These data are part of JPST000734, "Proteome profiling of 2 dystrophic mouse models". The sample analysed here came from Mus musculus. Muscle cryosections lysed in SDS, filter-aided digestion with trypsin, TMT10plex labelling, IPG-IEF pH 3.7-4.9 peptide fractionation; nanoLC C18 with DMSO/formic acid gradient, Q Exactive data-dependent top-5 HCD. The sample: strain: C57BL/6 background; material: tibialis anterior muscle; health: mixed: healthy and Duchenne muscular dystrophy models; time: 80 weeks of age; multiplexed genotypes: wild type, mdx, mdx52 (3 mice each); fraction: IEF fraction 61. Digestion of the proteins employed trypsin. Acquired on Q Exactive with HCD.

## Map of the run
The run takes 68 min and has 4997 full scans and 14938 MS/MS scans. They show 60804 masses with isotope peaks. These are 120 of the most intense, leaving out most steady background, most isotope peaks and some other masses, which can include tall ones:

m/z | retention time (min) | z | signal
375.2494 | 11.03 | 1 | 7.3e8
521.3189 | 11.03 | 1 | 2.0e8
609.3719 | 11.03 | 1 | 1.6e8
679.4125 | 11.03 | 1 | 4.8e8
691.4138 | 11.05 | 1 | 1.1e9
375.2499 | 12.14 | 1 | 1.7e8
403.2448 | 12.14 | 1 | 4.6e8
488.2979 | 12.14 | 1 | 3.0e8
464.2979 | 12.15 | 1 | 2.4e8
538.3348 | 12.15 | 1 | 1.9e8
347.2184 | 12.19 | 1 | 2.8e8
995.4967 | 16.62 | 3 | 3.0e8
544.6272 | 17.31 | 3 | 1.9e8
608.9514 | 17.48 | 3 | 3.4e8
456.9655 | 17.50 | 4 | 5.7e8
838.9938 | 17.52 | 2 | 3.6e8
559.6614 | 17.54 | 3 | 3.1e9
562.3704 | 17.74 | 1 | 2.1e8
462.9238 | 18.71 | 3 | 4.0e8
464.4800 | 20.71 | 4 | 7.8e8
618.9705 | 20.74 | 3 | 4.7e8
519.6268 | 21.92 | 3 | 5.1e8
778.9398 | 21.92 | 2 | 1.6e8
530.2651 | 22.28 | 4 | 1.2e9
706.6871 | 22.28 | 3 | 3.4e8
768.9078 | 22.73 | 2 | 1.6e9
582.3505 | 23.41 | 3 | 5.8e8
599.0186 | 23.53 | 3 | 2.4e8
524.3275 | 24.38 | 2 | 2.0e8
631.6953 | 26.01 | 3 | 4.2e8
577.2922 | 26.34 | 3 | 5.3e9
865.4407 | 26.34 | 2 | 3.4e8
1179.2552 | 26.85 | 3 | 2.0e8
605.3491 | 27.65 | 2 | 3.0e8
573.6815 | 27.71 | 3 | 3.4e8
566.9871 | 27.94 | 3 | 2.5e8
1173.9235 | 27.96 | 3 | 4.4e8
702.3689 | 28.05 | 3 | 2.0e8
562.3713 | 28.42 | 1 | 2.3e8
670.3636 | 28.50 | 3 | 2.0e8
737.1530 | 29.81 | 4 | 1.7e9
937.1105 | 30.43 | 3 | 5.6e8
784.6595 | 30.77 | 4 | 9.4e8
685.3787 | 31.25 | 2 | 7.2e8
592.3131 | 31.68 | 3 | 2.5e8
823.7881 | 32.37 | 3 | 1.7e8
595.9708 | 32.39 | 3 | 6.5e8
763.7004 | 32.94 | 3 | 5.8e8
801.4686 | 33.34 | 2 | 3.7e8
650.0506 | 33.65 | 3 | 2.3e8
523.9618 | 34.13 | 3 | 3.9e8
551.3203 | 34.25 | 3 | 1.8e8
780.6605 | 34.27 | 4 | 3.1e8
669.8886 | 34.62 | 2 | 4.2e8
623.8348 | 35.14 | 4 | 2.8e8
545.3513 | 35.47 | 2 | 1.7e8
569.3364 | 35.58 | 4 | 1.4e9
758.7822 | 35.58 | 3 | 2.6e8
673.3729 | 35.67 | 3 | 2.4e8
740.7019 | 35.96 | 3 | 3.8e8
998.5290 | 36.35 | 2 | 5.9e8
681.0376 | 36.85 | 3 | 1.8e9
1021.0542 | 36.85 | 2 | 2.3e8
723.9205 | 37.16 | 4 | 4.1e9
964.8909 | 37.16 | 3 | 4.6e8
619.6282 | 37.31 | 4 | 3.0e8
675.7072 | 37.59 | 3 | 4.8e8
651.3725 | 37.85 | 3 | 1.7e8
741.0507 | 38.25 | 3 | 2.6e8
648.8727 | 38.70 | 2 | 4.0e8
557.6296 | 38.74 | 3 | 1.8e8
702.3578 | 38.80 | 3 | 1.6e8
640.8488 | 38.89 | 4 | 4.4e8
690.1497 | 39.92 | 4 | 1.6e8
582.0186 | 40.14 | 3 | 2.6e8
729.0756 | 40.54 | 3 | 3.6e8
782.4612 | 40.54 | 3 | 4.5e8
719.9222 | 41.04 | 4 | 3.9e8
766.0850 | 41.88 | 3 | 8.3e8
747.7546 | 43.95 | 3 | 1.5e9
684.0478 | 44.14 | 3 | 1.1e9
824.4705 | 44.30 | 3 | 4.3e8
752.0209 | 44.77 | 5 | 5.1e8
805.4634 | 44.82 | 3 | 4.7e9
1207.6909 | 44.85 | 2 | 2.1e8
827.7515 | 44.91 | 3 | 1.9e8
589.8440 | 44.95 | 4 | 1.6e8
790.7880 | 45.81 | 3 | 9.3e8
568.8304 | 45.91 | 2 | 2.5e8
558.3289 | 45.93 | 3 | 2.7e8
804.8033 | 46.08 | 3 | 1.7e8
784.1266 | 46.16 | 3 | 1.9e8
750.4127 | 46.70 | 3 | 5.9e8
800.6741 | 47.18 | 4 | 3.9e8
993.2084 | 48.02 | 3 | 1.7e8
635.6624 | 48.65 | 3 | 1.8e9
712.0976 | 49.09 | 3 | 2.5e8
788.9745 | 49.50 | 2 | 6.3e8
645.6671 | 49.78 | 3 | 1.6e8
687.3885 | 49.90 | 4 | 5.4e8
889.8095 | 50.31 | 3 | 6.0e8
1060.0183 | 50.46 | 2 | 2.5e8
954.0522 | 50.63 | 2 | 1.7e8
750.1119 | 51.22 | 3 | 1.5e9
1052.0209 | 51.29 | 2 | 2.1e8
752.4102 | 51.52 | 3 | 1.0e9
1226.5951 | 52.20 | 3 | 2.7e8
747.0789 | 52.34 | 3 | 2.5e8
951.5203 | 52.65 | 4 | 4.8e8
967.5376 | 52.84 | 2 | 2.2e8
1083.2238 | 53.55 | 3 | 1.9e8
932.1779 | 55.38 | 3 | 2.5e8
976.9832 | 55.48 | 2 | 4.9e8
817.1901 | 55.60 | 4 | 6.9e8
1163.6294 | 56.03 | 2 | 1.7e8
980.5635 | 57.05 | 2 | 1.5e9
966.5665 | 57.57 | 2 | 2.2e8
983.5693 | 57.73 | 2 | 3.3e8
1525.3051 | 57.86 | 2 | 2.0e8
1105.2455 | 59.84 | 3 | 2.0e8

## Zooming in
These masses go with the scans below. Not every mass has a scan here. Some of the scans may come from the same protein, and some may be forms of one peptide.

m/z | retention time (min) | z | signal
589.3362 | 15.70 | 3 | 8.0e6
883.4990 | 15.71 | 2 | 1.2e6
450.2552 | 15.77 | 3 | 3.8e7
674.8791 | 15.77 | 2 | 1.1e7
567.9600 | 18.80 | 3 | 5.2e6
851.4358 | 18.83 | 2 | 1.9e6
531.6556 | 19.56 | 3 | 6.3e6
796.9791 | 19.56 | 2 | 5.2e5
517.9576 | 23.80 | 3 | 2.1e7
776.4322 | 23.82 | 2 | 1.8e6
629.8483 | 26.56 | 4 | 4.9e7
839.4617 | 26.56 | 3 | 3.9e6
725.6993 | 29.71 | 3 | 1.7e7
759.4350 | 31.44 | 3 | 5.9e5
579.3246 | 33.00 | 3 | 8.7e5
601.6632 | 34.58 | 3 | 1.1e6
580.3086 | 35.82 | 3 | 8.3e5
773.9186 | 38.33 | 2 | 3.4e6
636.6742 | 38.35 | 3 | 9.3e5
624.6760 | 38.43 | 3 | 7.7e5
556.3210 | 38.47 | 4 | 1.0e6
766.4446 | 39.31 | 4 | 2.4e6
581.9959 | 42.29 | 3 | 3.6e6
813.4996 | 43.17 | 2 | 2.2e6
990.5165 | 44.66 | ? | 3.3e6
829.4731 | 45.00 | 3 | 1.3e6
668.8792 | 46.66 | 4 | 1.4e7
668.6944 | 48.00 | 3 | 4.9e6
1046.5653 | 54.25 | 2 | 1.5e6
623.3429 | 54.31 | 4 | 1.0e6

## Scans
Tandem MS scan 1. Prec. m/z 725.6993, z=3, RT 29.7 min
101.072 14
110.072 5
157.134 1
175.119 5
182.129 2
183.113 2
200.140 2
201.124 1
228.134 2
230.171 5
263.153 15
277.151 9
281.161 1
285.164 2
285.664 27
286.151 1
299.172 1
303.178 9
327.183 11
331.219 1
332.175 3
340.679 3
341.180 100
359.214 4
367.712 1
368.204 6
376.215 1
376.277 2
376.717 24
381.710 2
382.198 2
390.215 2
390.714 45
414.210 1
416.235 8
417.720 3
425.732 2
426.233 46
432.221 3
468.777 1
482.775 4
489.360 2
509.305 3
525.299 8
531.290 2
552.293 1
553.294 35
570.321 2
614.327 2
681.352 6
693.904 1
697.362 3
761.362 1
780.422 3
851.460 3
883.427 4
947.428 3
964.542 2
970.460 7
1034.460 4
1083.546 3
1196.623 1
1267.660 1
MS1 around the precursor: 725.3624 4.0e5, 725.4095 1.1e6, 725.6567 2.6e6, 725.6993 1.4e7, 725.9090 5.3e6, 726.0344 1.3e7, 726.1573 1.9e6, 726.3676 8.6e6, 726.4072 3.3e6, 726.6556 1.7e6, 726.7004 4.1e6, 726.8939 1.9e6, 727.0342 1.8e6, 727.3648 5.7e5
Sequences that fit: {"(tmt)-EGHQVALLSGEM(ox)M(ox)VEQR": "near certain"}
Protein: ATP-dependent RNA helicase DDX19A (Ddx19a, Q61655)
Peak assignments: 341.180 -> b4(2+); 426.233 -> b6(2+); 390.714 -> b5(2+); 553.294 -> b3; 101.072 -> immonium Q; 303.178 -> y2; 277.151 -> b3(2+); 525.299 -> a3; 416.235 -> b2; 681.352 -> b4; 230.171 -> tag ion; 110.072 -> immonium H; 175.119 -> y1; 482.775 -> b7(2+); 1034.460 -> y9-CH4SO; 359.214 -> b1; 432.221 -> y3; 417.720 -> b6-NH3(2+); 851.460 -> b6; 332.175 -> b4-H2O(2+); 780.422 -> b5; 947.428 -> y8-CH4SO; 382.198 -> b5-NH3(2+); 531.290 -> y4; 183.113 -> int. LS-H2O; 964.542 -> b7; 200.140 -> int. QV-CO; 614.327 -> y5-CH4SO; 381.710 -> b5-H2O(2+); 228.134 -> int. QV; 299.172 -> int. QVA; 761.362 -> y6-CH4SO; 286.151 -> y2-NH3; 201.124 -> int. LS; 331.219 -> a1; 414.210 -> y3-H2O

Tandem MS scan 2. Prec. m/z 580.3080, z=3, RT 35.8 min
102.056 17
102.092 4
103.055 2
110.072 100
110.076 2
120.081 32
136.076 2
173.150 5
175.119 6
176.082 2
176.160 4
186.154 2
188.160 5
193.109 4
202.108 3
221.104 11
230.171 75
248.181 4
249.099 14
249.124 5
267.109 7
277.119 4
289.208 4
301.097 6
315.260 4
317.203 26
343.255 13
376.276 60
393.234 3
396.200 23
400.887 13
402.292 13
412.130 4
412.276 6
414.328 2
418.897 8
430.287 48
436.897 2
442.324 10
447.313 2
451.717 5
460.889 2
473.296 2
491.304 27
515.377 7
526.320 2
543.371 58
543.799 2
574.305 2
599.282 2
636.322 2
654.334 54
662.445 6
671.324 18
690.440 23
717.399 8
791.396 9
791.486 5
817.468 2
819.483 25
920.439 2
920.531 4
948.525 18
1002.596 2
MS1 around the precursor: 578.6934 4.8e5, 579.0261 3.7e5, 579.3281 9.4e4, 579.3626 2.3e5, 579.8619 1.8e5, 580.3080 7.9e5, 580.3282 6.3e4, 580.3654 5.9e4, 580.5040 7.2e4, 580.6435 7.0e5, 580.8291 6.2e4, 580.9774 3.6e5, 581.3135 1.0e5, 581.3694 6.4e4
Sequences that fit: {"(tmt)-SIIFEEHM(diox)DK(tmt)": "very likely"}
Protein: 3-hydroxyisobutyryl-CoA hydrolase, mitochondrial (Hibch, Q8QZS1)
Peak assignments: 110.072 -> immonium H; 230.171 -> tag ion; 376.276 -> y1; 543.371 -> b3; 654.334 -> y3; 430.287 -> b2; 120.081 -> immonium F; 491.304 -> y2; 317.203 -> b1; 819.483 -> b5; 690.440 -> b4; 396.200 -> y4(2+); 948.525 -> b6; 102.056 -> immonium E; 249.099 -> int. EH-H2O; 402.292 -> a2; 791.396 -> y4; 515.377 -> a3; 267.109 -> int. EH; 301.097 -> int. HM(diox); 662.445 -> a4; 412.276 -> b2-H2O; 791.486 -> a5; 451.717 -> y5-H2O(2+); 249.124 -> int. FE-CO; 920.531 -> a6; 289.208 -> a1; 277.119 -> int. FE; 574.305 -> precursor-H2O(3+); 636.322 -> y3-H2O; 920.439 -> y5; 473.296 -> y2-H2O

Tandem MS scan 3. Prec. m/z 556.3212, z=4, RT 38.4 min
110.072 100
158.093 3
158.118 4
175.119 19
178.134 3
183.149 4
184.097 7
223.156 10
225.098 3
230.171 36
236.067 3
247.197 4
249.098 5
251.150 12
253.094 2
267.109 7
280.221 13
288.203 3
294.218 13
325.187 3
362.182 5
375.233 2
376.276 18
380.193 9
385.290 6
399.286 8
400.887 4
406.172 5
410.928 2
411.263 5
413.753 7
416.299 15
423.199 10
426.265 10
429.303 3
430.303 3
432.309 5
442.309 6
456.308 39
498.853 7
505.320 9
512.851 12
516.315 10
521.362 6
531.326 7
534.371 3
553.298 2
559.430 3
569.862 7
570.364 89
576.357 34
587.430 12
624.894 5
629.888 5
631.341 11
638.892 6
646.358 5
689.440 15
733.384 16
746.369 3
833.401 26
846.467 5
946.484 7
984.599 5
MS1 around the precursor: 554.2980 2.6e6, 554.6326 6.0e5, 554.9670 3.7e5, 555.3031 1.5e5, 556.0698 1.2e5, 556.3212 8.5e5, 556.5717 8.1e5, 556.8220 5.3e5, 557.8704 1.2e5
Sequences that fit: {"(tmt)-K(tmt)PLNIDHLSDDK(succ)LR": "likely"}
Protein: Troponin T, fast skeletal muscle (Tnnt3, Q9QZ47), if the peptide is right
Peak assignments: 110.072 -> immonium H; 570.364 -> b6(2+); 456.308 -> b4(2+); 230.171 -> tag ion; 833.401 -> y6; 175.119 -> y1; 294.218 -> b1(2+); 587.430 -> b1; 251.150 -> int. HL; 512.851 -> b5(2+); 631.341 -> y4; 426.265 -> b7(3+); 223.156 -> int. HL-CO; 516.315 -> y3; 399.286 -> b3(2+); 946.484 -> y7; 638.892 -> b7(2+); 629.888 -> b7-H2O(2+); 225.098 -> int. DH-CO; 288.203 -> y2; 746.369 -> y5; 559.430 -> a1; 325.187 -> int. PLN; 158.093 -> y1-NH3; 553.298 -> int. PLNID; 253.094 -> int. DH

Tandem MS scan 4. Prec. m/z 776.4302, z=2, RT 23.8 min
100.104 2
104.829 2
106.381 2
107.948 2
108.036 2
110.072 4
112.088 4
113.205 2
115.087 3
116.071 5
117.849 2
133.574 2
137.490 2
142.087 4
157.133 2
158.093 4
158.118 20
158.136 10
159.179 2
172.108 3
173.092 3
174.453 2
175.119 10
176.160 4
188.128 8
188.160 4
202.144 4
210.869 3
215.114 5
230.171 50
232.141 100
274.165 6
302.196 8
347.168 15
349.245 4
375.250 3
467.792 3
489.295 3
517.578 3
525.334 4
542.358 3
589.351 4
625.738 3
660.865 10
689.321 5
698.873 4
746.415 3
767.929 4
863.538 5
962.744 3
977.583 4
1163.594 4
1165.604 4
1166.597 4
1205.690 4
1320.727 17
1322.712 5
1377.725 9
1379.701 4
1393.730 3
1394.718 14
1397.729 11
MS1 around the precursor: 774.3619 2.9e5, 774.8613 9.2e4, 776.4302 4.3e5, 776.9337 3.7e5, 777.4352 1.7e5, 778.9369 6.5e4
Sequences that fit: {"(tmt)-FK(tmt)ENVEDGR": "very likely"}
Protein: Dimethylaniline monooxygenase [N-oxide-forming] 2 (Fmo2, Q8K2I3)
Peak assignments: 232.141 -> y2; 230.171 -> tag ion; 1320.727 -> b7; 347.168 -> y3; 175.119 -> y1; 660.865 -> b7(2+); 863.538 -> b3; 215.114 -> y2-NH3; 689.321 -> y6; 1205.690 -> b6; 349.245 -> a1; 112.088 -> immonium R-NH3; 158.093 -> y1-NH3; 977.583 -> b4; 489.295 -> b4(2+)

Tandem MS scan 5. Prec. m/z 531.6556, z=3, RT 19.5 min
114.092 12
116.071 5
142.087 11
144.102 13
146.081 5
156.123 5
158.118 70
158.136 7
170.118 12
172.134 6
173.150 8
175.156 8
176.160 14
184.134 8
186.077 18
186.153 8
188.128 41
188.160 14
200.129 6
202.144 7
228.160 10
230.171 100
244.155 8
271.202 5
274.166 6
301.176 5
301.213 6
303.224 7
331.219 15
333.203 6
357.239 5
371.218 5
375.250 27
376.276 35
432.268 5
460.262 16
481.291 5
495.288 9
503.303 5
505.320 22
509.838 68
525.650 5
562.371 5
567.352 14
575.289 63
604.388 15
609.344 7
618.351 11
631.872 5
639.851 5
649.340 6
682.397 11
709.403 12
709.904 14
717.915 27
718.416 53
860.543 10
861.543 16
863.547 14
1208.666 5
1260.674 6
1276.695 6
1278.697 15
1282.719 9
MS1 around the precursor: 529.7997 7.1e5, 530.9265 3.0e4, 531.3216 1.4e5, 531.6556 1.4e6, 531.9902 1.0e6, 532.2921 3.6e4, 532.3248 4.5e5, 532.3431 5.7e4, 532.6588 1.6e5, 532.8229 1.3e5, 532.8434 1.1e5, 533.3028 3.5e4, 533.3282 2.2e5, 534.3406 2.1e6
Sequences that fit: {"(tmt)-TEDGK(tmt)VEK(tmt)": "near certain"}
Protein: Vacuolar protein sorting-associated protein 26A (Vps26a, P40336)
Peak assignments: 230.171 -> tag ion; 509.838 -> y5(2+); 575.289 -> b3; 376.276 -> y1; 505.320 -> y2; 460.262 -> b2; 604.388 -> y3; 331.219 -> b1; 567.352 -> y6(2+); 495.288 -> b5(2+); 303.224 -> a1; 609.344 -> b7(2+); 525.650 -> precursor-H2O(3+); 631.872 -> y7(2+); 432.268 -> a2

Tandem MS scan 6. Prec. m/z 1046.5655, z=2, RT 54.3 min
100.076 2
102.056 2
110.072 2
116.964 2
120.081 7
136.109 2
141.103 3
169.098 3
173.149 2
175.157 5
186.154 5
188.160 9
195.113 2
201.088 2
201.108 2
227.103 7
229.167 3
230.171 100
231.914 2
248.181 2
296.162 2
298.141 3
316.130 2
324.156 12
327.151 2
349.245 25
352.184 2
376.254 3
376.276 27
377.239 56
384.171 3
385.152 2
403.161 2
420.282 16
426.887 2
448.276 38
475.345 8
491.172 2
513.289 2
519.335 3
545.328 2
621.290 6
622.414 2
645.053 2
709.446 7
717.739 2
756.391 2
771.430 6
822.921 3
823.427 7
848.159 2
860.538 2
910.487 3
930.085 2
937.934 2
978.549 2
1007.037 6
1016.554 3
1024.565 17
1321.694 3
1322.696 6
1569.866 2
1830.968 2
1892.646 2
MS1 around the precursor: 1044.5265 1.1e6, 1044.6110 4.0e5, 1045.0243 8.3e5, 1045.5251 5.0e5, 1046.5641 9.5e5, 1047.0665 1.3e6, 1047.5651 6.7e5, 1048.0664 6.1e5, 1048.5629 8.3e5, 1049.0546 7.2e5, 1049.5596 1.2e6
Sequences that fit: {"(tmt)-FAPPEPAEPW(diox)SFVK(tmt)": "very likely"}
Protein: Liver carboxylesterase 1 (Ces1, Q8VCC2)
Peak assignments: 230.171 -> tag ion; 377.239 -> b1; 448.276 -> b2; 376.276 -> y1; 349.245 -> a1; 1024.565 -> y6; 420.282 -> a2; 324.156 -> int. PPE; 475.345 -> y2; 227.103 -> int. PE; 709.446 -> y4; 120.081 -> immonium F; 771.430 -> b5; 621.290 -> int. PPEPAE; 1321.694 -> y9; 169.098 -> int. AP; 822.921 -> y12(2+); 141.103 -> int. AP-CO; 298.141 -> int. EPA; 910.487 -> y5-NH3; 545.328 -> b3; 201.088 -> int. AE; 195.113 -> int. PP; 102.056 -> immonium E; 385.152 -> int. PW(diox)S-H2O; 622.414 -> y3; 316.130 -> int. PW(diox); 403.161 -> int. PW(diox)S

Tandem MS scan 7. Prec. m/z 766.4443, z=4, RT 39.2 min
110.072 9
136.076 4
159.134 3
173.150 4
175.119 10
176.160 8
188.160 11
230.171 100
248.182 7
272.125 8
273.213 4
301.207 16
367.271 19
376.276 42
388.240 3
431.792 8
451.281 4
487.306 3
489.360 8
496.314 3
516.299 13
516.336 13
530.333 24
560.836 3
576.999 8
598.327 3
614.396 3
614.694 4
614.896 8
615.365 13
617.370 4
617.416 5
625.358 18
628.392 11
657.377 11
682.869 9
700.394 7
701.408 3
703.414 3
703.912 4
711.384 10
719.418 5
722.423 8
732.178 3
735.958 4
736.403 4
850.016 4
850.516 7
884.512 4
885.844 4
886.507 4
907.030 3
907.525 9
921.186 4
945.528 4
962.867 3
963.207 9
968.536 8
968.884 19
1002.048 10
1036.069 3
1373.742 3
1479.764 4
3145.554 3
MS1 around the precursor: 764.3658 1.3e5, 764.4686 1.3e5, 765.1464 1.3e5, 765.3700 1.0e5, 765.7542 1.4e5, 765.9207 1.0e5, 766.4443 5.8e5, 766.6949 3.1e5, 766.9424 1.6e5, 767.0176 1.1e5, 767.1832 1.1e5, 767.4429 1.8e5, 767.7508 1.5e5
Sequences that fit: {"(tmt)-ASQVSK(tmt)PVTLIDDEEEEK(tmt)K(tmt) isolated at M+1": "near certain"}
Protein: Serine/threonine/tyrosine-interacting-like protein 2 (Styxl2, Q148W8)
Peak assignments: 230.171 -> tag ion; 376.276 -> y1; 530.333 -> b6(2+); 367.271 -> y2(2+); 625.358 -> y6(2+); 301.207 -> b1; 615.365 -> b4; 516.299 -> b3; 628.392 -> b8(2+); 1002.048 -> y13(2+); 907.525 -> b13(2+) 13C; 682.869 -> y7(2+); 431.792 -> y3(2+); 273.213 -> a1; 921.186 -> y18(3+); 1479.764 -> y8; 388.240 -> b2; 487.306 -> y4-H2O(2+); 560.836 -> y5(2+); 1036.069 -> b15(2+); 496.314 -> y4(2+); 907.030 -> b13(2+)

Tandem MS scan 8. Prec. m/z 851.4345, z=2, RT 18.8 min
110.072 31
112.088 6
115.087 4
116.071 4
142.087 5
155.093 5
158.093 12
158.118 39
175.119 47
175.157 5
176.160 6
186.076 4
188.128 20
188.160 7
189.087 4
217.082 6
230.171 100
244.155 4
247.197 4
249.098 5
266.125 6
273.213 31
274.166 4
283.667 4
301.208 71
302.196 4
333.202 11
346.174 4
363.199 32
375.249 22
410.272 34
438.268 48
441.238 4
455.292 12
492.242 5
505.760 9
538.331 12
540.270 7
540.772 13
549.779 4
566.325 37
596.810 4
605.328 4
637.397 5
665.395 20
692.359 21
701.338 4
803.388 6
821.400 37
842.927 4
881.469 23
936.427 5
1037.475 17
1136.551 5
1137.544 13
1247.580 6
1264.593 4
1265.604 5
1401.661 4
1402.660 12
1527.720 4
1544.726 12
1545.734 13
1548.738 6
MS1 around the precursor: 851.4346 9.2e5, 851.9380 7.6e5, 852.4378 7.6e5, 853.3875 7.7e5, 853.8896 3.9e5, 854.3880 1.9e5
Sequences that fit: {"(tmt)-AHQVTDESLESTR": "near certain"}
Protein: Synaptosomal-associated protein 23 (Snap23, O09044)
Peak assignments: 230.171 -> tag ion; 301.208 -> b1; 438.268 -> b2; 175.119 -> y1; 566.325 -> b3; 821.400 -> y7; 410.272 -> a2; 363.199 -> y3; 273.213 -> a1; 110.072 -> immonium H; 881.469 -> b6; 692.359 -> y6; 665.395 -> b4; 1037.475 -> y9; 158.093 -> y1-NH3; 538.331 -> a3; 505.760 -> b7(2+); 540.270 -> b8-H2O(2+); 112.088 -> immonium R-NH3; 1247.580 -> y11-NH3; 217.082 -> int. TD; 266.125 -> int. HQ; 803.388 -> y7-H2O; 1265.604 -> y11 13C; 492.242 -> y4; 1136.551 -> y10; 936.427 -> y8; 637.397 -> a4; 1401.661 -> y12; 842.927 -> precursor-NH3(2+); 1264.593 -> y11; 605.328 -> y5; 441.238 -> b6(2+); 701.338 -> y12(2+); 346.174 -> y3-NH3; 596.810 -> b9-H2O(2+); 189.087 -> int. ST

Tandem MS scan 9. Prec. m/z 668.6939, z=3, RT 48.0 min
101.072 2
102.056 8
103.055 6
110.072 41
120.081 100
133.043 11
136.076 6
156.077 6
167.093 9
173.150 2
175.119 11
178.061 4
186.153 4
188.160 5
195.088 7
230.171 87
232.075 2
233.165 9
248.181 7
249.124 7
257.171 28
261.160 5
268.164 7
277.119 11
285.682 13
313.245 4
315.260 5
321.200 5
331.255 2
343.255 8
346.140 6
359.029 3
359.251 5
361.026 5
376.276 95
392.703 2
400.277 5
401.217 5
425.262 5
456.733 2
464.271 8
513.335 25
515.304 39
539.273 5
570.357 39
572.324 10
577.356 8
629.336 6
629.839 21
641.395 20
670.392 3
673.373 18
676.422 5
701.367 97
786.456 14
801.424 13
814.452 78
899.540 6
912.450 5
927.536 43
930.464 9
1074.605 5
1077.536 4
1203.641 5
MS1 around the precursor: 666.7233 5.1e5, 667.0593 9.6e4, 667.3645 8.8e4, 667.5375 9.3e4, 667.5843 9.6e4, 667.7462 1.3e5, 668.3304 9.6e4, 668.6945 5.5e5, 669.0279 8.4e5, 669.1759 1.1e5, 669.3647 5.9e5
Sequences that fit: {"(tmt)-LGDGELLFEC(cam)AGHK(tmt)": "near certain"}
Protein: Angio-associated migratory cell protein (Aamp, J3QN89)
Peak assignments: 120.081 -> immonium F; 701.367 -> b5; 376.276 -> y1; 230.171 -> tag ion; 814.452 -> b6; 927.536 -> b7; 110.072 -> immonium H; 570.357 -> y3; 515.304 -> b3; 257.171 -> y2(2+); 513.335 -> y2; 641.395 -> y4; 673.373 -> a5; 786.456 -> a6; 801.424 -> y5; 285.682 -> y3(2+); 133.043 -> immonium C(cam); 277.119 -> int. FE; 572.324 -> b4; 233.165 -> int. LF-CO; 167.093 -> int. GH-CO; 930.464 -> y6; 102.056 -> immonium E; 343.255 -> b1; 249.124 -> int. FE-CO; 195.088 -> int. GH; 899.540 -> a7; 315.260 -> a1; 321.200 -> y4(2+); 261.160 -> int. LF; 400.277 -> b2; 1074.605 -> b8; 401.217 -> y5(2+); 539.273 -> y7(2+); 912.450 -> y6-H2O; 1203.641 -> b9; 359.251 -> y1-NH3; 1077.536 -> y7; 392.703 -> y5-NH3(2+); 456.733 -> y6-H2O(2+); 232.075 -> int. C(cam)A

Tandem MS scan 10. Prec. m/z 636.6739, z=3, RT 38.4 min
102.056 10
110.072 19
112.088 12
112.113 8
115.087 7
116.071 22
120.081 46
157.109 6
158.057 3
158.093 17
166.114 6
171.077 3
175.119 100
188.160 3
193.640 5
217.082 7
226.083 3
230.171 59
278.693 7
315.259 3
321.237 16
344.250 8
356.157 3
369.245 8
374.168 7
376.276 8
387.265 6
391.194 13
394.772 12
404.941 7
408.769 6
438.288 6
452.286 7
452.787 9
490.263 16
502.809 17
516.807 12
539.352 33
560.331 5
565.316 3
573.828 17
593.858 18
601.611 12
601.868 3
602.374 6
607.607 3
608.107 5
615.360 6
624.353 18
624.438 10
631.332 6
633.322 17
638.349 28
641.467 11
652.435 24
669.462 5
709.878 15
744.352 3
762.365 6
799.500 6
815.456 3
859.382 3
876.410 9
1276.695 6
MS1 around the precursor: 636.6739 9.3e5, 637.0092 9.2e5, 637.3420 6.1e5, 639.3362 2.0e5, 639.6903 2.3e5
Sequences that fit: {"(tmt)-RIGIFSENEE(me)VTDR": "very likely"}
Protein: Sarcoplasmic/endoplasmic reticulum calcium ATPase 1 (Atp2a1, Q8R429)
Peak assignments: 175.119 -> y1; 230.171 -> tag ion; 120.081 -> immonium F; 539.352 -> b3-NH3; 638.349 -> b9(2+); 652.435 -> b4-NH3; 633.322 -> y5; 573.828 -> b8(2+); 158.093 -> y1-NH3; 490.263 -> y4; 709.878 -> b10(2+); 391.194 -> y3; 112.088 -> immonium R-NH3; 516.807 -> b7(2+); 641.467 -> a4; 102.056 -> immonium E; 876.410 -> y7; 374.168 -> y3-NH3; 278.693 -> b3(2+); 217.082 -> int. SE; 452.286 -> b6(2+); 799.500 -> b5-NH3; 762.365 -> y6; 408.769 -> b5(2+); 157.109 -> y1-H2O; 669.462 -> b4; 193.640 -> b1(2+); 859.382 -> y7-NH3; 565.316 -> b8-NH3(2+); 744.352 -> y6-H2O

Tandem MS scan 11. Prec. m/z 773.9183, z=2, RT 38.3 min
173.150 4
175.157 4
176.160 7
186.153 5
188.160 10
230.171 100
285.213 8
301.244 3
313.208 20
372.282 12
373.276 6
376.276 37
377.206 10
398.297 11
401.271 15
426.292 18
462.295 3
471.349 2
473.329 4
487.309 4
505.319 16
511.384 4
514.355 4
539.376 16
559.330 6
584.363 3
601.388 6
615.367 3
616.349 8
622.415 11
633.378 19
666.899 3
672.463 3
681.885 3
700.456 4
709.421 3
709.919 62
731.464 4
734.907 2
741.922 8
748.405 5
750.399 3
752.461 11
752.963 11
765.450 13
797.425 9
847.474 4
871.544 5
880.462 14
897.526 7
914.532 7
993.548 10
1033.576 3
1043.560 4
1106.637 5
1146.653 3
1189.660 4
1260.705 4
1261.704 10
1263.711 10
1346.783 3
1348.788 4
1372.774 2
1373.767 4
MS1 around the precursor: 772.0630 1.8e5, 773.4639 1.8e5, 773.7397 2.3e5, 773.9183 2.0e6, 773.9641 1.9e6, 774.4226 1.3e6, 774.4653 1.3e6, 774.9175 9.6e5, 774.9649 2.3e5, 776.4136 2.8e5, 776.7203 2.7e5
Sequences that fit: {"(tmt)-M(ox)ILM(ox)YEEK(tmt)": "very likely"}
Protein: Allograft inflammatory factor 1 (Aif1, O70200)
Peak assignments: 230.171 -> tag ion; 376.276 -> y1; 426.292 -> b2-CH4SO; 505.319 -> y2; 539.376 -> b3-CH4SO; 880.462 -> y5-CH4SO; 377.206 -> b1; 993.548 -> y6-CH4SO; 797.425 -> y4; 616.349 -> y3-H2O; 741.922 -> precursor-CH4SO(2+); 1106.637 -> y7-CH4SO; 487.309 -> y2-H2O; 462.295 -> a2

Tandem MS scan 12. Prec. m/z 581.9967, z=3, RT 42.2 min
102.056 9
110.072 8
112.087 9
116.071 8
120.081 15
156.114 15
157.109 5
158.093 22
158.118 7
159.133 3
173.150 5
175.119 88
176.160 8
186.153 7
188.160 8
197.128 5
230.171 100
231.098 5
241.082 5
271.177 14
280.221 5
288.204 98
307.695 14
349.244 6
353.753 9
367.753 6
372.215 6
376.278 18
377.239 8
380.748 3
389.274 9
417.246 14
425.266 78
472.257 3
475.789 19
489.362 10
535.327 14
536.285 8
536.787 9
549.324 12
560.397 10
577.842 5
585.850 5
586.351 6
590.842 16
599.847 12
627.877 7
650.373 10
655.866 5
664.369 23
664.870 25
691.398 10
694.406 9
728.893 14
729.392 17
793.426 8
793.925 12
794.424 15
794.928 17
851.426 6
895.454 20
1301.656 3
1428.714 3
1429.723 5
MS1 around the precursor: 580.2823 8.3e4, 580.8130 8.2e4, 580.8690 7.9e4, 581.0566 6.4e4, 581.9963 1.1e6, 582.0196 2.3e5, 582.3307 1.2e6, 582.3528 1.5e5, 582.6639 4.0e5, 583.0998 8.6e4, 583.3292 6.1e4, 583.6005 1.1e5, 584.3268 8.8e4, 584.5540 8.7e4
Sequences that fit: {"(tmt)-FK(tmt)DTFTEELR": "near certain"}
Protein: Ncbp2 antisense 2 (head to head) (Ncbp2as2, A0A0J9YTR2)
Peak assignments: 230.171 -> tag ion; 288.204 -> y2; 175.119 -> y1; 425.266 -> b3(2+); 664.870 -> b7(2+) 13C; 664.369 -> b7(2+); 158.093 -> y1-NH3; 895.454 -> y7; 475.789 -> b4(2+); 729.392 -> b8(2+) 13C; 590.842 -> b6-H2O(2+); 120.081 -> immonium F; 417.246 -> y3; 271.177 -> y2-NH3; 728.893 -> b8(2+); 599.847 -> b6(2+); 549.324 -> b5(2+); 112.087 -> immonium R-NH3; 102.056 -> immonium E; 377.239 -> b1; 349.244 -> a1; 367.753 -> b2(2+); 157.109 -> y1-H2O; 231.098 -> int. TE

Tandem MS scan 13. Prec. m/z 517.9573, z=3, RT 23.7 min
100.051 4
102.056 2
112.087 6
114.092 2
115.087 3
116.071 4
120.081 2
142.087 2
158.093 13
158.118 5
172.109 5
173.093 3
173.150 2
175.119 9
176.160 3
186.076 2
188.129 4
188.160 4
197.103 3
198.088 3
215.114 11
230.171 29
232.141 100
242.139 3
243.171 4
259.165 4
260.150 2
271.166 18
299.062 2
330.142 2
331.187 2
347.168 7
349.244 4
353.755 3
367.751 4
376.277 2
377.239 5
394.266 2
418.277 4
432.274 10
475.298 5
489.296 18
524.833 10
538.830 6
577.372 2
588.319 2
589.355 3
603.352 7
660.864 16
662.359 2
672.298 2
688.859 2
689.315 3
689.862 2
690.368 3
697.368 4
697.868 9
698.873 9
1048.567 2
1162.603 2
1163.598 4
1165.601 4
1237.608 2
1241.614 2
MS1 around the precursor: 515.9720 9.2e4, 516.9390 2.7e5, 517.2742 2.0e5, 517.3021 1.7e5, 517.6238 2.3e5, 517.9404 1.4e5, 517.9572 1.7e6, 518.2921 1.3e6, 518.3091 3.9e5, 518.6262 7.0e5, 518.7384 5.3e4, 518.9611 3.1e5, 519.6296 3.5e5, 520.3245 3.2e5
Same neutral mass as scan 4, in a different charge state and at about the same time. Shared peaks include scan 4's b4(2+), b7(2+), y1, y2, y3 and y6.
Sequences that fit: {"(tmt)-FK(tmt)ENVEDGR": "near certain"}
Protein: Dimethylaniline monooxygenase [N-oxide-forming] 2 (Fmo2, Q8K2I3)
Peak assignments: 232.141 -> y2; 230.171 -> tag ion; 489.296 -> b4(2+); 660.864 -> b7(2+); 158.093 -> y1-NH3; 215.114 -> y2-NH3; 432.274 -> b3(2+); 175.119 -> y1; 603.352 -> b6(2+); 347.168 -> y3; 538.830 -> b5(2+); 112.087 -> immonium R-NH3; 377.239 -> b1; 367.751 -> b2(2+); 349.244 -> a1; 689.315 -> y6; 120.081 -> immonium F; 102.056 -> immonium E; 672.298 -> y6-NH3; 330.142 -> y3-NH3; 588.319 -> y8(2+)

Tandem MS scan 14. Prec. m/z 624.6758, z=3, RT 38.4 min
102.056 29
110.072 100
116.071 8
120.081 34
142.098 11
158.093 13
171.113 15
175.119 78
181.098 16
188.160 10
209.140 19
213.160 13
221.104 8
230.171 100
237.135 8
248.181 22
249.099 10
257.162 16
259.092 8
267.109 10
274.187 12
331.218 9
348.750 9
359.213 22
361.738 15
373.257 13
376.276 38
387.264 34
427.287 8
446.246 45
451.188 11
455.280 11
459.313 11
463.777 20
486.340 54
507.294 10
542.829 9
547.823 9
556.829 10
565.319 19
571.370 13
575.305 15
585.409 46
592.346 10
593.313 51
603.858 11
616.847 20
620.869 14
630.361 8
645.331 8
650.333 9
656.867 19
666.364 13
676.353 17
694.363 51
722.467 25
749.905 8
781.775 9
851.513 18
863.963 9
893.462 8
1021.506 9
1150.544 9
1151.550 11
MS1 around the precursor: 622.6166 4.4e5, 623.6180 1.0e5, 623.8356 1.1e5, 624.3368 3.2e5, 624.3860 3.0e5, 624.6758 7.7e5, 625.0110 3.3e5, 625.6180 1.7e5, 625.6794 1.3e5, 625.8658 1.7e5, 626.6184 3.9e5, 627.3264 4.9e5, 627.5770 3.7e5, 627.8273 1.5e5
Sequences that fit: {"(tmt)-ESFTPTEEHVLVVR": "near certain"}
Protein: Sphingomyelin phosphodiesterase 4 (Smpd4, Q6ZPR5)
Peak assignments: 110.072 -> immonium H; 230.171 -> tag ion; 175.119 -> y1; 486.340 -> y4; 593.313 -> b3; 694.363 -> b4; 585.409 -> y5; 446.246 -> b2; 120.081 -> immonium F; 102.056 -> immonium E; 722.467 -> y6; 359.213 -> b1; 565.319 -> a3; 209.140 -> int. HV-CO; 851.513 -> y7; 676.353 -> b4-H2O; 257.162 -> y2-NH3; 361.738 -> y6(2+); 575.305 -> b3-H2O; 213.160 -> int. VL; 666.364 -> a4; 373.257 -> y3; 158.093 -> y1-NH3; 274.187 -> y2; 1151.550 -> b8 13C; 249.099 -> int. EH-H2O; 267.109 -> int. EH; 1021.506 -> b7; 331.218 -> a1; 1150.544 -> b8; 237.135 -> int. HV; 259.092 -> int. EE

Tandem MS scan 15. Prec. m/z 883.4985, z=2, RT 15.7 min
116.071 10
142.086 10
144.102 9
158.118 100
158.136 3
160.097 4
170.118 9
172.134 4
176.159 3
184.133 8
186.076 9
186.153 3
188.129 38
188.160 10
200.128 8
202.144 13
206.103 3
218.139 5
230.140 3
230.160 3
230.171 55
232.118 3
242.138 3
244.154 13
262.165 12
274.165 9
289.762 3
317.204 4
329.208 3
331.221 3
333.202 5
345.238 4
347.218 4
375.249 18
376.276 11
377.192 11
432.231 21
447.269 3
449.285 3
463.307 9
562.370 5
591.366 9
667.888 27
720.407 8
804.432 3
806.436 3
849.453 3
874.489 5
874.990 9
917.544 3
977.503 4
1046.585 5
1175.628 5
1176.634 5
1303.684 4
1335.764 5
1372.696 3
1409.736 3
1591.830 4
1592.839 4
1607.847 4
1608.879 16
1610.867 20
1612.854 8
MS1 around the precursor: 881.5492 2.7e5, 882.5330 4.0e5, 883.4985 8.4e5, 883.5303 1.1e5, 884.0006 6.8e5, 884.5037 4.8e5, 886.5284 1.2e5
Sequences that fit: {"(tmt)-SDK(tmt)QEEQSK(tmt)": "near certain"}
Protein: Supervillin (Svil, Q8K4L3)
Peak assignments: 230.171 -> tag ion; 667.888 -> y7(2+); 432.231 -> b2; 376.276 -> y1; 463.307 -> y2; 874.990 -> precursor-NH3(2+); 591.366 -> y3; 720.407 -> y4; 874.489 -> precursor-H2O(2+); 1176.634 -> b6 13C; 1175.628 -> b6; 1046.585 -> b5; 1303.684 -> b7; 317.204 -> b1; 977.503 -> y6; 917.544 -> b4; 1372.696 -> b8-H2O; 849.453 -> y5

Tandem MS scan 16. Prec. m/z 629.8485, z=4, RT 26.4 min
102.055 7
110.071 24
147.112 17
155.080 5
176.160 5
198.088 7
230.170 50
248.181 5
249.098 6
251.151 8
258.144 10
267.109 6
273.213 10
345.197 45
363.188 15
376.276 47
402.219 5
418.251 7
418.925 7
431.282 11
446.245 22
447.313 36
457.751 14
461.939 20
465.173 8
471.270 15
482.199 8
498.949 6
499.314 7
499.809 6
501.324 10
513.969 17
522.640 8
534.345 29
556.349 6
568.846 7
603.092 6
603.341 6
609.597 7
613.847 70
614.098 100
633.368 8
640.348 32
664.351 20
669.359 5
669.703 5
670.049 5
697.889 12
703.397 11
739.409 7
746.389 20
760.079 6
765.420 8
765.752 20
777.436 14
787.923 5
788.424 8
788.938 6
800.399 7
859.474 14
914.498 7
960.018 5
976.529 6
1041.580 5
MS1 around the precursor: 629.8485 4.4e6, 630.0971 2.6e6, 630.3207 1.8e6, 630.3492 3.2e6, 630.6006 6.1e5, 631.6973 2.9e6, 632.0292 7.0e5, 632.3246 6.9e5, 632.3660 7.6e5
Sequences that fit: {"(tmt)-DTPPK(tmt)REEM(ox)VLD(-h2o)DSAK(tmt)": "toss-up", "(tmt)-DTPPK(tmt)REEM(ox)VLDD(-h2o)SAK(tmt)": "toss-up"}
Localization is not certain.
Protein: Sarcoplasmic/endoplasmic reticulum calcium ATPase 1 (Atp2a1, Q8R429)
Peak assignments (best match): 614.098 -> precursor-CH4SO(4+) 13C; 613.847 -> precursor-CH4SO(4+); 230.170 -> tag ion; 376.276 -> y1; 345.197 -> b1; 447.313 -> y2; 640.348 -> b4; 534.345 -> y3; 446.245 -> b2; 746.389 -> y5; 471.270 -> b8(3+); 859.474 -> y6; 697.889 -> b8-NH3(2+); 633.368 -> b7-NH3(2+); 418.251 -> a2; 568.846 -> b6-NH3(2+); 499.314 -> b5(2+); 102.055 -> immonium E; 1041.580 -> y8-CH4SO

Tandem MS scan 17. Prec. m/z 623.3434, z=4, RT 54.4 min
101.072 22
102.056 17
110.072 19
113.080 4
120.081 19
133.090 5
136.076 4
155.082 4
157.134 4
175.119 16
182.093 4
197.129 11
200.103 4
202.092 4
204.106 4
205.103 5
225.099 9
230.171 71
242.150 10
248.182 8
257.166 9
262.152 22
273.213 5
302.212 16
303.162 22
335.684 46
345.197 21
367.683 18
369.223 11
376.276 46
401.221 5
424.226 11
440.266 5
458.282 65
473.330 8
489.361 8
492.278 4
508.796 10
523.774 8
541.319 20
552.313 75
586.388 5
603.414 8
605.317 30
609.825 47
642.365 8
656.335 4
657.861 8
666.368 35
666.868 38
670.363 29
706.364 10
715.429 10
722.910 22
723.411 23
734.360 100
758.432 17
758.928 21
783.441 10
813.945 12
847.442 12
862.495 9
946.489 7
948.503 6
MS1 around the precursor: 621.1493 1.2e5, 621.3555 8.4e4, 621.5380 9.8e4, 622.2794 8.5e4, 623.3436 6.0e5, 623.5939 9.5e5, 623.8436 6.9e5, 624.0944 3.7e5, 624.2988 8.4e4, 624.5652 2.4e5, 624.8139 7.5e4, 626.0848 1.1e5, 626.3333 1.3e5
Sequences that fit: {"(tmt)-DLM(ox)ELQALIDSHFEARK(tmt)": "near certain"}
Protein: Troponin T, fast skeletal muscle (Tnnt3, Q9QZ47)
Peak assignments: 734.360 -> b4; 552.313 -> y7(2+); 230.171 -> tag ion; 458.282 -> b2; 609.825 -> y8(2+); 376.276 -> y1; 666.868 -> y9(2+) 13C; 666.368 -> y9(2+); 605.317 -> b3; 670.363 -> b4-CH4SO; 723.411 -> y10(2+) 13C; 101.072 -> immonium Q; 722.910 -> y10(2+); 758.928 -> y11(2+) 13C; 345.197 -> b1; 541.319 -> b3-CH4SO; 110.072 -> immonium H; 120.081 -> immonium F; 102.056 -> immonium E; 758.432 -> y11(2+); 302.212 -> y3(2+); 813.945 -> y12-NH3(2+); 847.442 -> b5; 706.364 -> a4; 783.441 -> b5-CH4SO; 508.796 -> y6(2+); 715.429 -> y4-NH3; 242.150 -> int. LQ; 862.495 -> y5-NH3; 225.099 -> int. SH; 657.861 -> y9-NH3(2+); 603.414 -> y3; 440.266 -> y5(2+); 586.388 -> y3-NH3; 200.103 -> int. QA

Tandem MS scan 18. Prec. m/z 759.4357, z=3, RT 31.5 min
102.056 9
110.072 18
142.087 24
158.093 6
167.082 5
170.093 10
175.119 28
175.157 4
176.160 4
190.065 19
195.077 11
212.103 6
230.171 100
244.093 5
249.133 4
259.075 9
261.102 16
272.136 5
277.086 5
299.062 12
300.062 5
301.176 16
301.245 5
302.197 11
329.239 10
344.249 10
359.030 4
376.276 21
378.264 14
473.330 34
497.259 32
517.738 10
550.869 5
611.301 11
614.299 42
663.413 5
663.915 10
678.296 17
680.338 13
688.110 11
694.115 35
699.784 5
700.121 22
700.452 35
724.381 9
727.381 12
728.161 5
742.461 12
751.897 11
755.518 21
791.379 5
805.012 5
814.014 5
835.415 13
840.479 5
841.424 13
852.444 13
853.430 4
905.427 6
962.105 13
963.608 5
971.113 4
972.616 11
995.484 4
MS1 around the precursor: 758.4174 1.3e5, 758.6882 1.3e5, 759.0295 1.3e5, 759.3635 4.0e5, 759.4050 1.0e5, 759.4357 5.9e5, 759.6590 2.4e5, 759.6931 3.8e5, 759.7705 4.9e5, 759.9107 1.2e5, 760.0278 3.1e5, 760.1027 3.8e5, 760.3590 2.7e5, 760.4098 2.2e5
Sequences that fit: unknown

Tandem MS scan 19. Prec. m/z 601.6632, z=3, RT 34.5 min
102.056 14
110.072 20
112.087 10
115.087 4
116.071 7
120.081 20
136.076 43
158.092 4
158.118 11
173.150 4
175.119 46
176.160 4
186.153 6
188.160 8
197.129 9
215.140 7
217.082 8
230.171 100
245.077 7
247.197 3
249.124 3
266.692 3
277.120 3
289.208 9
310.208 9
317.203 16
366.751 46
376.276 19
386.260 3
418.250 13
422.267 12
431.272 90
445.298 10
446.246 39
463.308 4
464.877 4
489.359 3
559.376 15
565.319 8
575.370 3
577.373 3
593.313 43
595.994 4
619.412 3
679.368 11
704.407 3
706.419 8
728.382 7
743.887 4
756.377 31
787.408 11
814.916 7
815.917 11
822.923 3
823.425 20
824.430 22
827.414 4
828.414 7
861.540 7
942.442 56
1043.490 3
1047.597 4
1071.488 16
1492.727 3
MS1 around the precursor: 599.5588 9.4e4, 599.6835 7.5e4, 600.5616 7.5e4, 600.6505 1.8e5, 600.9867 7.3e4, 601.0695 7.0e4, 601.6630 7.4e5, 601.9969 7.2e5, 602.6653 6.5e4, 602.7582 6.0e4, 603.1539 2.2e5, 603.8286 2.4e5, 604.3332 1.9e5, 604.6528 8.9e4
Sequences that fit: {"(tmt)-SEFYADEISK(tmt)R": "near certain"}
Protein: Acyl-coenzyme A thioesterase 2, mitochondrial (Acot2, Q9QYR9) (or a close relative)
Peak assignments: 230.171 -> tag ion; 431.272 -> y5(2+); 942.442 -> b6; 175.119 -> y1; 366.751 -> y4(2+); 593.313 -> b3; 136.076 -> immonium Y; 446.246 -> b2; 756.377 -> b4; 120.081 -> immonium F; 317.203 -> b1; 1071.488 -> b7; 102.056 -> immonium E; 418.250 -> a2; 422.267 -> y5-H2O(2+); 679.368 -> y9(2+); 112.087 -> immonium R-NH3; 445.298 -> int. SK(tmt); 289.208 -> a1; 310.208 -> y3(2+); 217.082 -> int. DE-CO; 565.319 -> a3; 728.382 -> a4; 861.540 -> y5; 245.077 -> int. DE; 827.414 -> b5; 743.887 -> y10(2+); 1047.597 -> y7; 158.092 -> y1-NH3; 1043.490 -> a7; 619.412 -> y3; 266.692 -> y2(2+); 249.124 -> int. EF-CO; 277.120 -> int. EF

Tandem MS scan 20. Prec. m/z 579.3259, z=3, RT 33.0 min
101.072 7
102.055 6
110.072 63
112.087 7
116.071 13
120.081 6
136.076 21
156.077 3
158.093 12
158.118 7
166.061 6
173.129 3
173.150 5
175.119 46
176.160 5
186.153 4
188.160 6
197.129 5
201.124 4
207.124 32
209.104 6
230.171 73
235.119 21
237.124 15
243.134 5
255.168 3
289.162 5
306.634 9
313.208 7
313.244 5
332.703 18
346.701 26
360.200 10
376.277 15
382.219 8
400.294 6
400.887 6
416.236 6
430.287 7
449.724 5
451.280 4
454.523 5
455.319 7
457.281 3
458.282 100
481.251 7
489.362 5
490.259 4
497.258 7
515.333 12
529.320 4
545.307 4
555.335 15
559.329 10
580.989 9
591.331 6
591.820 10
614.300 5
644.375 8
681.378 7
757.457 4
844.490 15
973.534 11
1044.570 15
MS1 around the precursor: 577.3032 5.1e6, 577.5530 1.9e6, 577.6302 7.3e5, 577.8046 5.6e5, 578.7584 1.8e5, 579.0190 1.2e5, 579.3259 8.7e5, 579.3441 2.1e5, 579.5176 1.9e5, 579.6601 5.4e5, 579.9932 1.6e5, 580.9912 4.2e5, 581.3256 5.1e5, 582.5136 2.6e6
Sequences that fit: {"(tmt)-K(succ)PHAESLELQVR": "very likely"}
Protein: Extended synaptotagmin-1 (Esyt1, Q3U7R1)
Peak assignments: 458.282 -> b1; 230.171 -> tag ion; 110.072 -> immonium H; 175.119 -> y1; 207.124 -> int. PH-CO; 346.701 -> b3(2+); 235.119 -> int. PH; 1044.570 -> y9; 555.335 -> b2; 844.490 -> y7; 515.333 -> y4; 158.093 -> y1-NH3; 973.534 -> y8; 382.219 -> b4(2+); 644.375 -> y5; 101.072 -> immonium Q; 481.251 -> b6-H2O(2+); 430.287 -> a1; 112.087 -> immonium R-NH3; 102.055 -> immonium E; 209.104 -> int. HA; 243.134 -> int. LE; 757.457 -> y6; 201.124 -> int. SL; 490.259 -> b6(2+); 173.129 -> int. SL-CO

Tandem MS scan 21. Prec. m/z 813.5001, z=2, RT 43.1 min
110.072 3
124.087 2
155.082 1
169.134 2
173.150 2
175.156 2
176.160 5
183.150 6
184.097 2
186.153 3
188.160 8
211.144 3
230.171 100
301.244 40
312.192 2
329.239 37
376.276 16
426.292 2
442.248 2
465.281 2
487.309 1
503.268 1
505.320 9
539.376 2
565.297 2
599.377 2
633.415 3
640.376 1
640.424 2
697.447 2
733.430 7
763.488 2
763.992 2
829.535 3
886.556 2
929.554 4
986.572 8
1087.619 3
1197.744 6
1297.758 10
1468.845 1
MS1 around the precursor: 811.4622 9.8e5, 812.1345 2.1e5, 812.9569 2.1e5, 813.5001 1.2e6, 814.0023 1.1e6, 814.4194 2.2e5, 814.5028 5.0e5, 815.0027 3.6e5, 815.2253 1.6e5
Sequences that fit: {"(tmt)-VPLTGPVK(succ)EK(tmt)": "very likely"}
Protein: Sarcoplasmic/endoplasmic reticulum calcium ATPase 1 (Atp2a1, Q8R429)
Peak assignments: 230.171 -> tag ion; 301.244 -> a1; 329.239 -> b1; 376.276 -> y1; 1297.758 -> y9; 505.320 -> y2; 986.572 -> y6; 733.430 -> y3; 183.150 -> int. PL-CO; 929.554 -> y5; 1087.619 -> y7; 211.144 -> int. PL; 426.292 -> b2; 312.192 -> int. PLT; 640.424 -> b4; 539.376 -> b3; 465.281 -> y5(2+); 697.447 -> b5; 155.082 -> int. GP; 487.309 -> y2-H2O; 640.376 -> y9-H2O(2+)

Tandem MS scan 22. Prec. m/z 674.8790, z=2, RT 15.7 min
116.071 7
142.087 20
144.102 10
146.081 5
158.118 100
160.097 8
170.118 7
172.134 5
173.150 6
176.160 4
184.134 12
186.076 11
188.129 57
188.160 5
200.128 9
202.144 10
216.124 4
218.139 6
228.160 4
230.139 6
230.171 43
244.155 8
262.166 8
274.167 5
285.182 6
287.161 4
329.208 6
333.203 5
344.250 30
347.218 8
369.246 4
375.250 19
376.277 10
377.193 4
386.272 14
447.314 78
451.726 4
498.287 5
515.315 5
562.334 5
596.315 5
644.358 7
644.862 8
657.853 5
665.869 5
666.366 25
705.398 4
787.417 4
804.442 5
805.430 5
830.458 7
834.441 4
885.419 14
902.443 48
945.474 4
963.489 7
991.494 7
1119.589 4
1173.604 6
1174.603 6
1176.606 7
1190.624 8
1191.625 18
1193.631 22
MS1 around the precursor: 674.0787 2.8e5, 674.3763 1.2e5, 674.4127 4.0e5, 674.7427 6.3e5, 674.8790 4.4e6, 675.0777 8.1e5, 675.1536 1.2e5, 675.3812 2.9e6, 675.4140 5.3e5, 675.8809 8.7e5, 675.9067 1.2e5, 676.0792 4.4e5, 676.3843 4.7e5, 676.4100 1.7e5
Sequences that fit: {"(tmt)-REEE(me)DAK(tmt)": "very likely"}
Protein: Troponin T, fast skeletal muscle (Tnnt3, Q9QZ47)
Peak assignments: 447.314 -> y2; 902.443 -> b5; 230.171 -> tag ion; 666.366 -> precursor-NH3(2+); 386.272 -> b1; 885.419 -> b5-NH3; 376.277 -> y1; 963.489 -> y6; 644.358 -> b3; 665.869 -> precursor-H2O(2+); 498.287 -> b2-NH3; 515.315 -> b2; 705.398 -> y4; 787.417 -> b4; 945.474 -> y6-H2O; 451.726 -> b5(2+); 834.441 -> y5

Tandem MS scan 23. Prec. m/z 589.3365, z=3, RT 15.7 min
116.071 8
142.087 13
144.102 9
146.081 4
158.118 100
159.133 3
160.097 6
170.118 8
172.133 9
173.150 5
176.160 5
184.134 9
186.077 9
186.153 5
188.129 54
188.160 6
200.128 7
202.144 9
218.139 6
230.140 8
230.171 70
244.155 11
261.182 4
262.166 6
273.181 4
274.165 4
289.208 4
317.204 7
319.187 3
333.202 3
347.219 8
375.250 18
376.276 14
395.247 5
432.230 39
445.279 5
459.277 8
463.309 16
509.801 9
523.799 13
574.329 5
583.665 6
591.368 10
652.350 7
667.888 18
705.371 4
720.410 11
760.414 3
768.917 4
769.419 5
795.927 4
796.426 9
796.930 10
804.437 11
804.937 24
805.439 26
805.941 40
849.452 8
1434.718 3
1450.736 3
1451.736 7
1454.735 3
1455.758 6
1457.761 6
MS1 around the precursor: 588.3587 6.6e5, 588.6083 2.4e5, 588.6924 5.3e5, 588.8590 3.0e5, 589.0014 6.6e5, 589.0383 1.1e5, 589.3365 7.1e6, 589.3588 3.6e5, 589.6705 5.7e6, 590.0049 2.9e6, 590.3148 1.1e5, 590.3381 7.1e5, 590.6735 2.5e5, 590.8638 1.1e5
Same neutral mass as scan 15, at another charge and at about the same time. Shared peaks include scan 15's b1, b2, y1, y2, y3, y4, y5 and y7(2+).
Sequences that fit: {"(tmt)-SDK(tmt)QEEQSK(tmt)": "near certain"}
Protein: Supervillin (Svil, Q8K4L3)
Peak assignments: 230.171 -> tag ion; 432.230 -> b2; 667.888 -> y7(2+); 463.309 -> y2; 376.276 -> y1; 523.799 -> b5(2+); 720.410 -> y4; 591.368 -> y3; 459.277 -> b4(2+); 849.452 -> y5; 652.350 -> b7(2+); 317.204 -> b1; 583.665 -> precursor-NH3(3+); 395.247 -> b3(2+); 289.208 -> a1

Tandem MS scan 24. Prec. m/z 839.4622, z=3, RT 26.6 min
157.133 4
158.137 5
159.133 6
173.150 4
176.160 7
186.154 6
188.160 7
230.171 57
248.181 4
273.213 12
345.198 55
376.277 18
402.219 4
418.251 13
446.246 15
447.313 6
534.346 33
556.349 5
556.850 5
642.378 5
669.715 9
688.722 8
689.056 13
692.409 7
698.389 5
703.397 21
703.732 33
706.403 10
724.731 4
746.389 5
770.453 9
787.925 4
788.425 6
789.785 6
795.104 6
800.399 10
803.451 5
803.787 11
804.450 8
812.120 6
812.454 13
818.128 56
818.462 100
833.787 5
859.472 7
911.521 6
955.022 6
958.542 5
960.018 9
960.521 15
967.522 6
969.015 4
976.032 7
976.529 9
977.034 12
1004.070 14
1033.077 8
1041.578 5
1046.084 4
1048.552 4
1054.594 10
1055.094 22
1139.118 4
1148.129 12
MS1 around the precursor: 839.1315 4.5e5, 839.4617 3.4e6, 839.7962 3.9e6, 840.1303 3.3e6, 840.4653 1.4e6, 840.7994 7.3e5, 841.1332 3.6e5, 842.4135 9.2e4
Sequences that fit: {"(tmt)-DTPPK(tmt)REEM(ox)VLD(-h2o)DSAK(tmt)": "toss-up", "(tmt)-DTPPK(tmt)REEM(ox)VLDD(-h2o)SAK(tmt)": "toss-up"}
Localization is not certain.
Protein: Sarcoplasmic/endoplasmic reticulum calcium ATPase 1 (Atp2a1, Q8R429)
Peak assignments (best match): 818.462 -> precursor-CH4SO(3+) 13C; 230.171 -> tag ion; 818.128 -> precursor-CH4SO(3+); 345.198 -> b1; 534.346 -> y3; 376.277 -> y1; 446.246 -> b2; 418.251 -> a2; 706.403 -> b8(2+); 859.472 -> y6; 447.313 -> y2; 1041.578 -> y8-CH4SO; 746.389 -> y5; 833.787 -> precursor-NH3(3+); 958.542 -> y7; 724.731 -> y15(3+)

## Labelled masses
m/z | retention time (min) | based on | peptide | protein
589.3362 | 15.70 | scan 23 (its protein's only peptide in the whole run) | (tmt)-SDK(tmt)QEEQSK(tmt) | Svil (rests on one peptide)
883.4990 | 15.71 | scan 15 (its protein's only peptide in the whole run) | (tmt)-SDK(tmt)QEEQSK(tmt) | Svil (rests on one peptide)
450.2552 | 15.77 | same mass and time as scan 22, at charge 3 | (tmt)-REEE(me)DAK(tmt) | Tnnt3
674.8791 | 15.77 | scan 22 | (tmt)-REEE(me)DAK(tmt) | Tnnt3
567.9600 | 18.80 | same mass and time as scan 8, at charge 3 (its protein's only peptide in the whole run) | (tmt)-AHQVTDESLESTR | Snap23 (rests on one peptide)
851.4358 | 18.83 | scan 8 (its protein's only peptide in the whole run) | (tmt)-AHQVTDESLESTR | Snap23 (rests on one peptide)
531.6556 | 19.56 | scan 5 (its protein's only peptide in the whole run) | (tmt)-TEDGK(tmt)VEK(tmt) | Vps26a (rests on one peptide)
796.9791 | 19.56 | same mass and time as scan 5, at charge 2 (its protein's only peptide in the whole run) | (tmt)-TEDGK(tmt)VEK(tmt) | Vps26a (rests on one peptide)
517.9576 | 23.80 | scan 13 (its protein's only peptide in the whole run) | (tmt)-FK(tmt)ENVEDGR | Fmo2 (rests on one peptide)
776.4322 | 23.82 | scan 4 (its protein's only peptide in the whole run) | (tmt)-FK(tmt)ENVEDGR | Fmo2 (rests on one peptide)
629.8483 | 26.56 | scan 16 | (tmt)-DTPPK(tmt)REEM(ox)VLD(-h2o)DSAK(tmt) (site uncertain) | Atp2a1
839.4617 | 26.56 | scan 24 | (tmt)-DTPPK(tmt)REEM(ox)VLD(-h2o)DSAK(tmt) (site uncertain) | Atp2a1
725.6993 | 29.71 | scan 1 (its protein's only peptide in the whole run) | (tmt)-EGHQVALLSGEM(ox)M(ox)VEQR | Ddx19a (rests on one peptide)
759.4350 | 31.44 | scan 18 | unknown | -
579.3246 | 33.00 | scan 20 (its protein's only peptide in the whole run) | (tmt)-K(succ)PHAESLELQVR | Esyt1 (rests on one peptide)
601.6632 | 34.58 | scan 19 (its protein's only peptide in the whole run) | (tmt)-SEFYADEISK(tmt)R | Acot2 (or a close relative) (rests on one peptide)
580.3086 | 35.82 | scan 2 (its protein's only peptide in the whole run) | (tmt)-SIIFEEHM(diox)DK(tmt) | Hibch (rests on one peptide)
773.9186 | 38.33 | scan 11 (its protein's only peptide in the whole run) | (tmt)-M(ox)ILM(ox)YEEK(tmt) | Aif1 (rests on one peptide)
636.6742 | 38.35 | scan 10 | (tmt)-RIGIFSENEE(me)VTDR | Atp2a1
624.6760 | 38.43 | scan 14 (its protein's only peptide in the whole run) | (tmt)-ESFTPTEEHVLVVR | Smpd4 (rests on one peptide)
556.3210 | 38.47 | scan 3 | (tmt)-K(tmt)PLNIDHLSDDK(succ)LR (uncertain) | Tnnt3, if the peptide is right
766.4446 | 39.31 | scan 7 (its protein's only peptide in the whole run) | (tmt)-ASQVSK(tmt)PVTLIDDEEEEK(tmt)K(tmt) isolated at M+1 | Styxl2 (rests on one peptide)
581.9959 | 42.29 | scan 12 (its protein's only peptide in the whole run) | (tmt)-FK(tmt)DTFTEELR | Ncbp2as2 (rests on one peptide)
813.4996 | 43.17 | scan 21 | (tmt)-VPLTGPVK(succ)EK(tmt) | Atp2a1
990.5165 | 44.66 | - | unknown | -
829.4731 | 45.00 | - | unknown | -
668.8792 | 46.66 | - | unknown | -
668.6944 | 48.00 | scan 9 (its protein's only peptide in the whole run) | (tmt)-LGDGELLFEC(cam)AGHK(tmt) | Aamp (rests on one peptide)
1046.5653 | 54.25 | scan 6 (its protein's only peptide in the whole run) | (tmt)-FAPPEPAEPW(diox)SFVK(tmt) | Ces1 (rests on one peptide)
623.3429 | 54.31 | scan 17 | (tmt)-DLM(ox)ELQALIDSHFEARK(tmt) | Tnnt3

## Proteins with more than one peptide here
- Scans 10, 16, 21 and 24: 3 peptides of Sarcoplasmic/endoplasmic reticulum calcium ATPase 1 (Atp2a1, Q8R429). These scans cover residues 535-544, 568-583 and 638-651 of its 994 residues.
- Scans 17 and 22: 2 peptides of Troponin T, fast skeletal muscle (Tnnt3, Q9QZ47). These scans cover residues 81-97 and 142-148 of its 272 residues. Scan 3 may belong here too.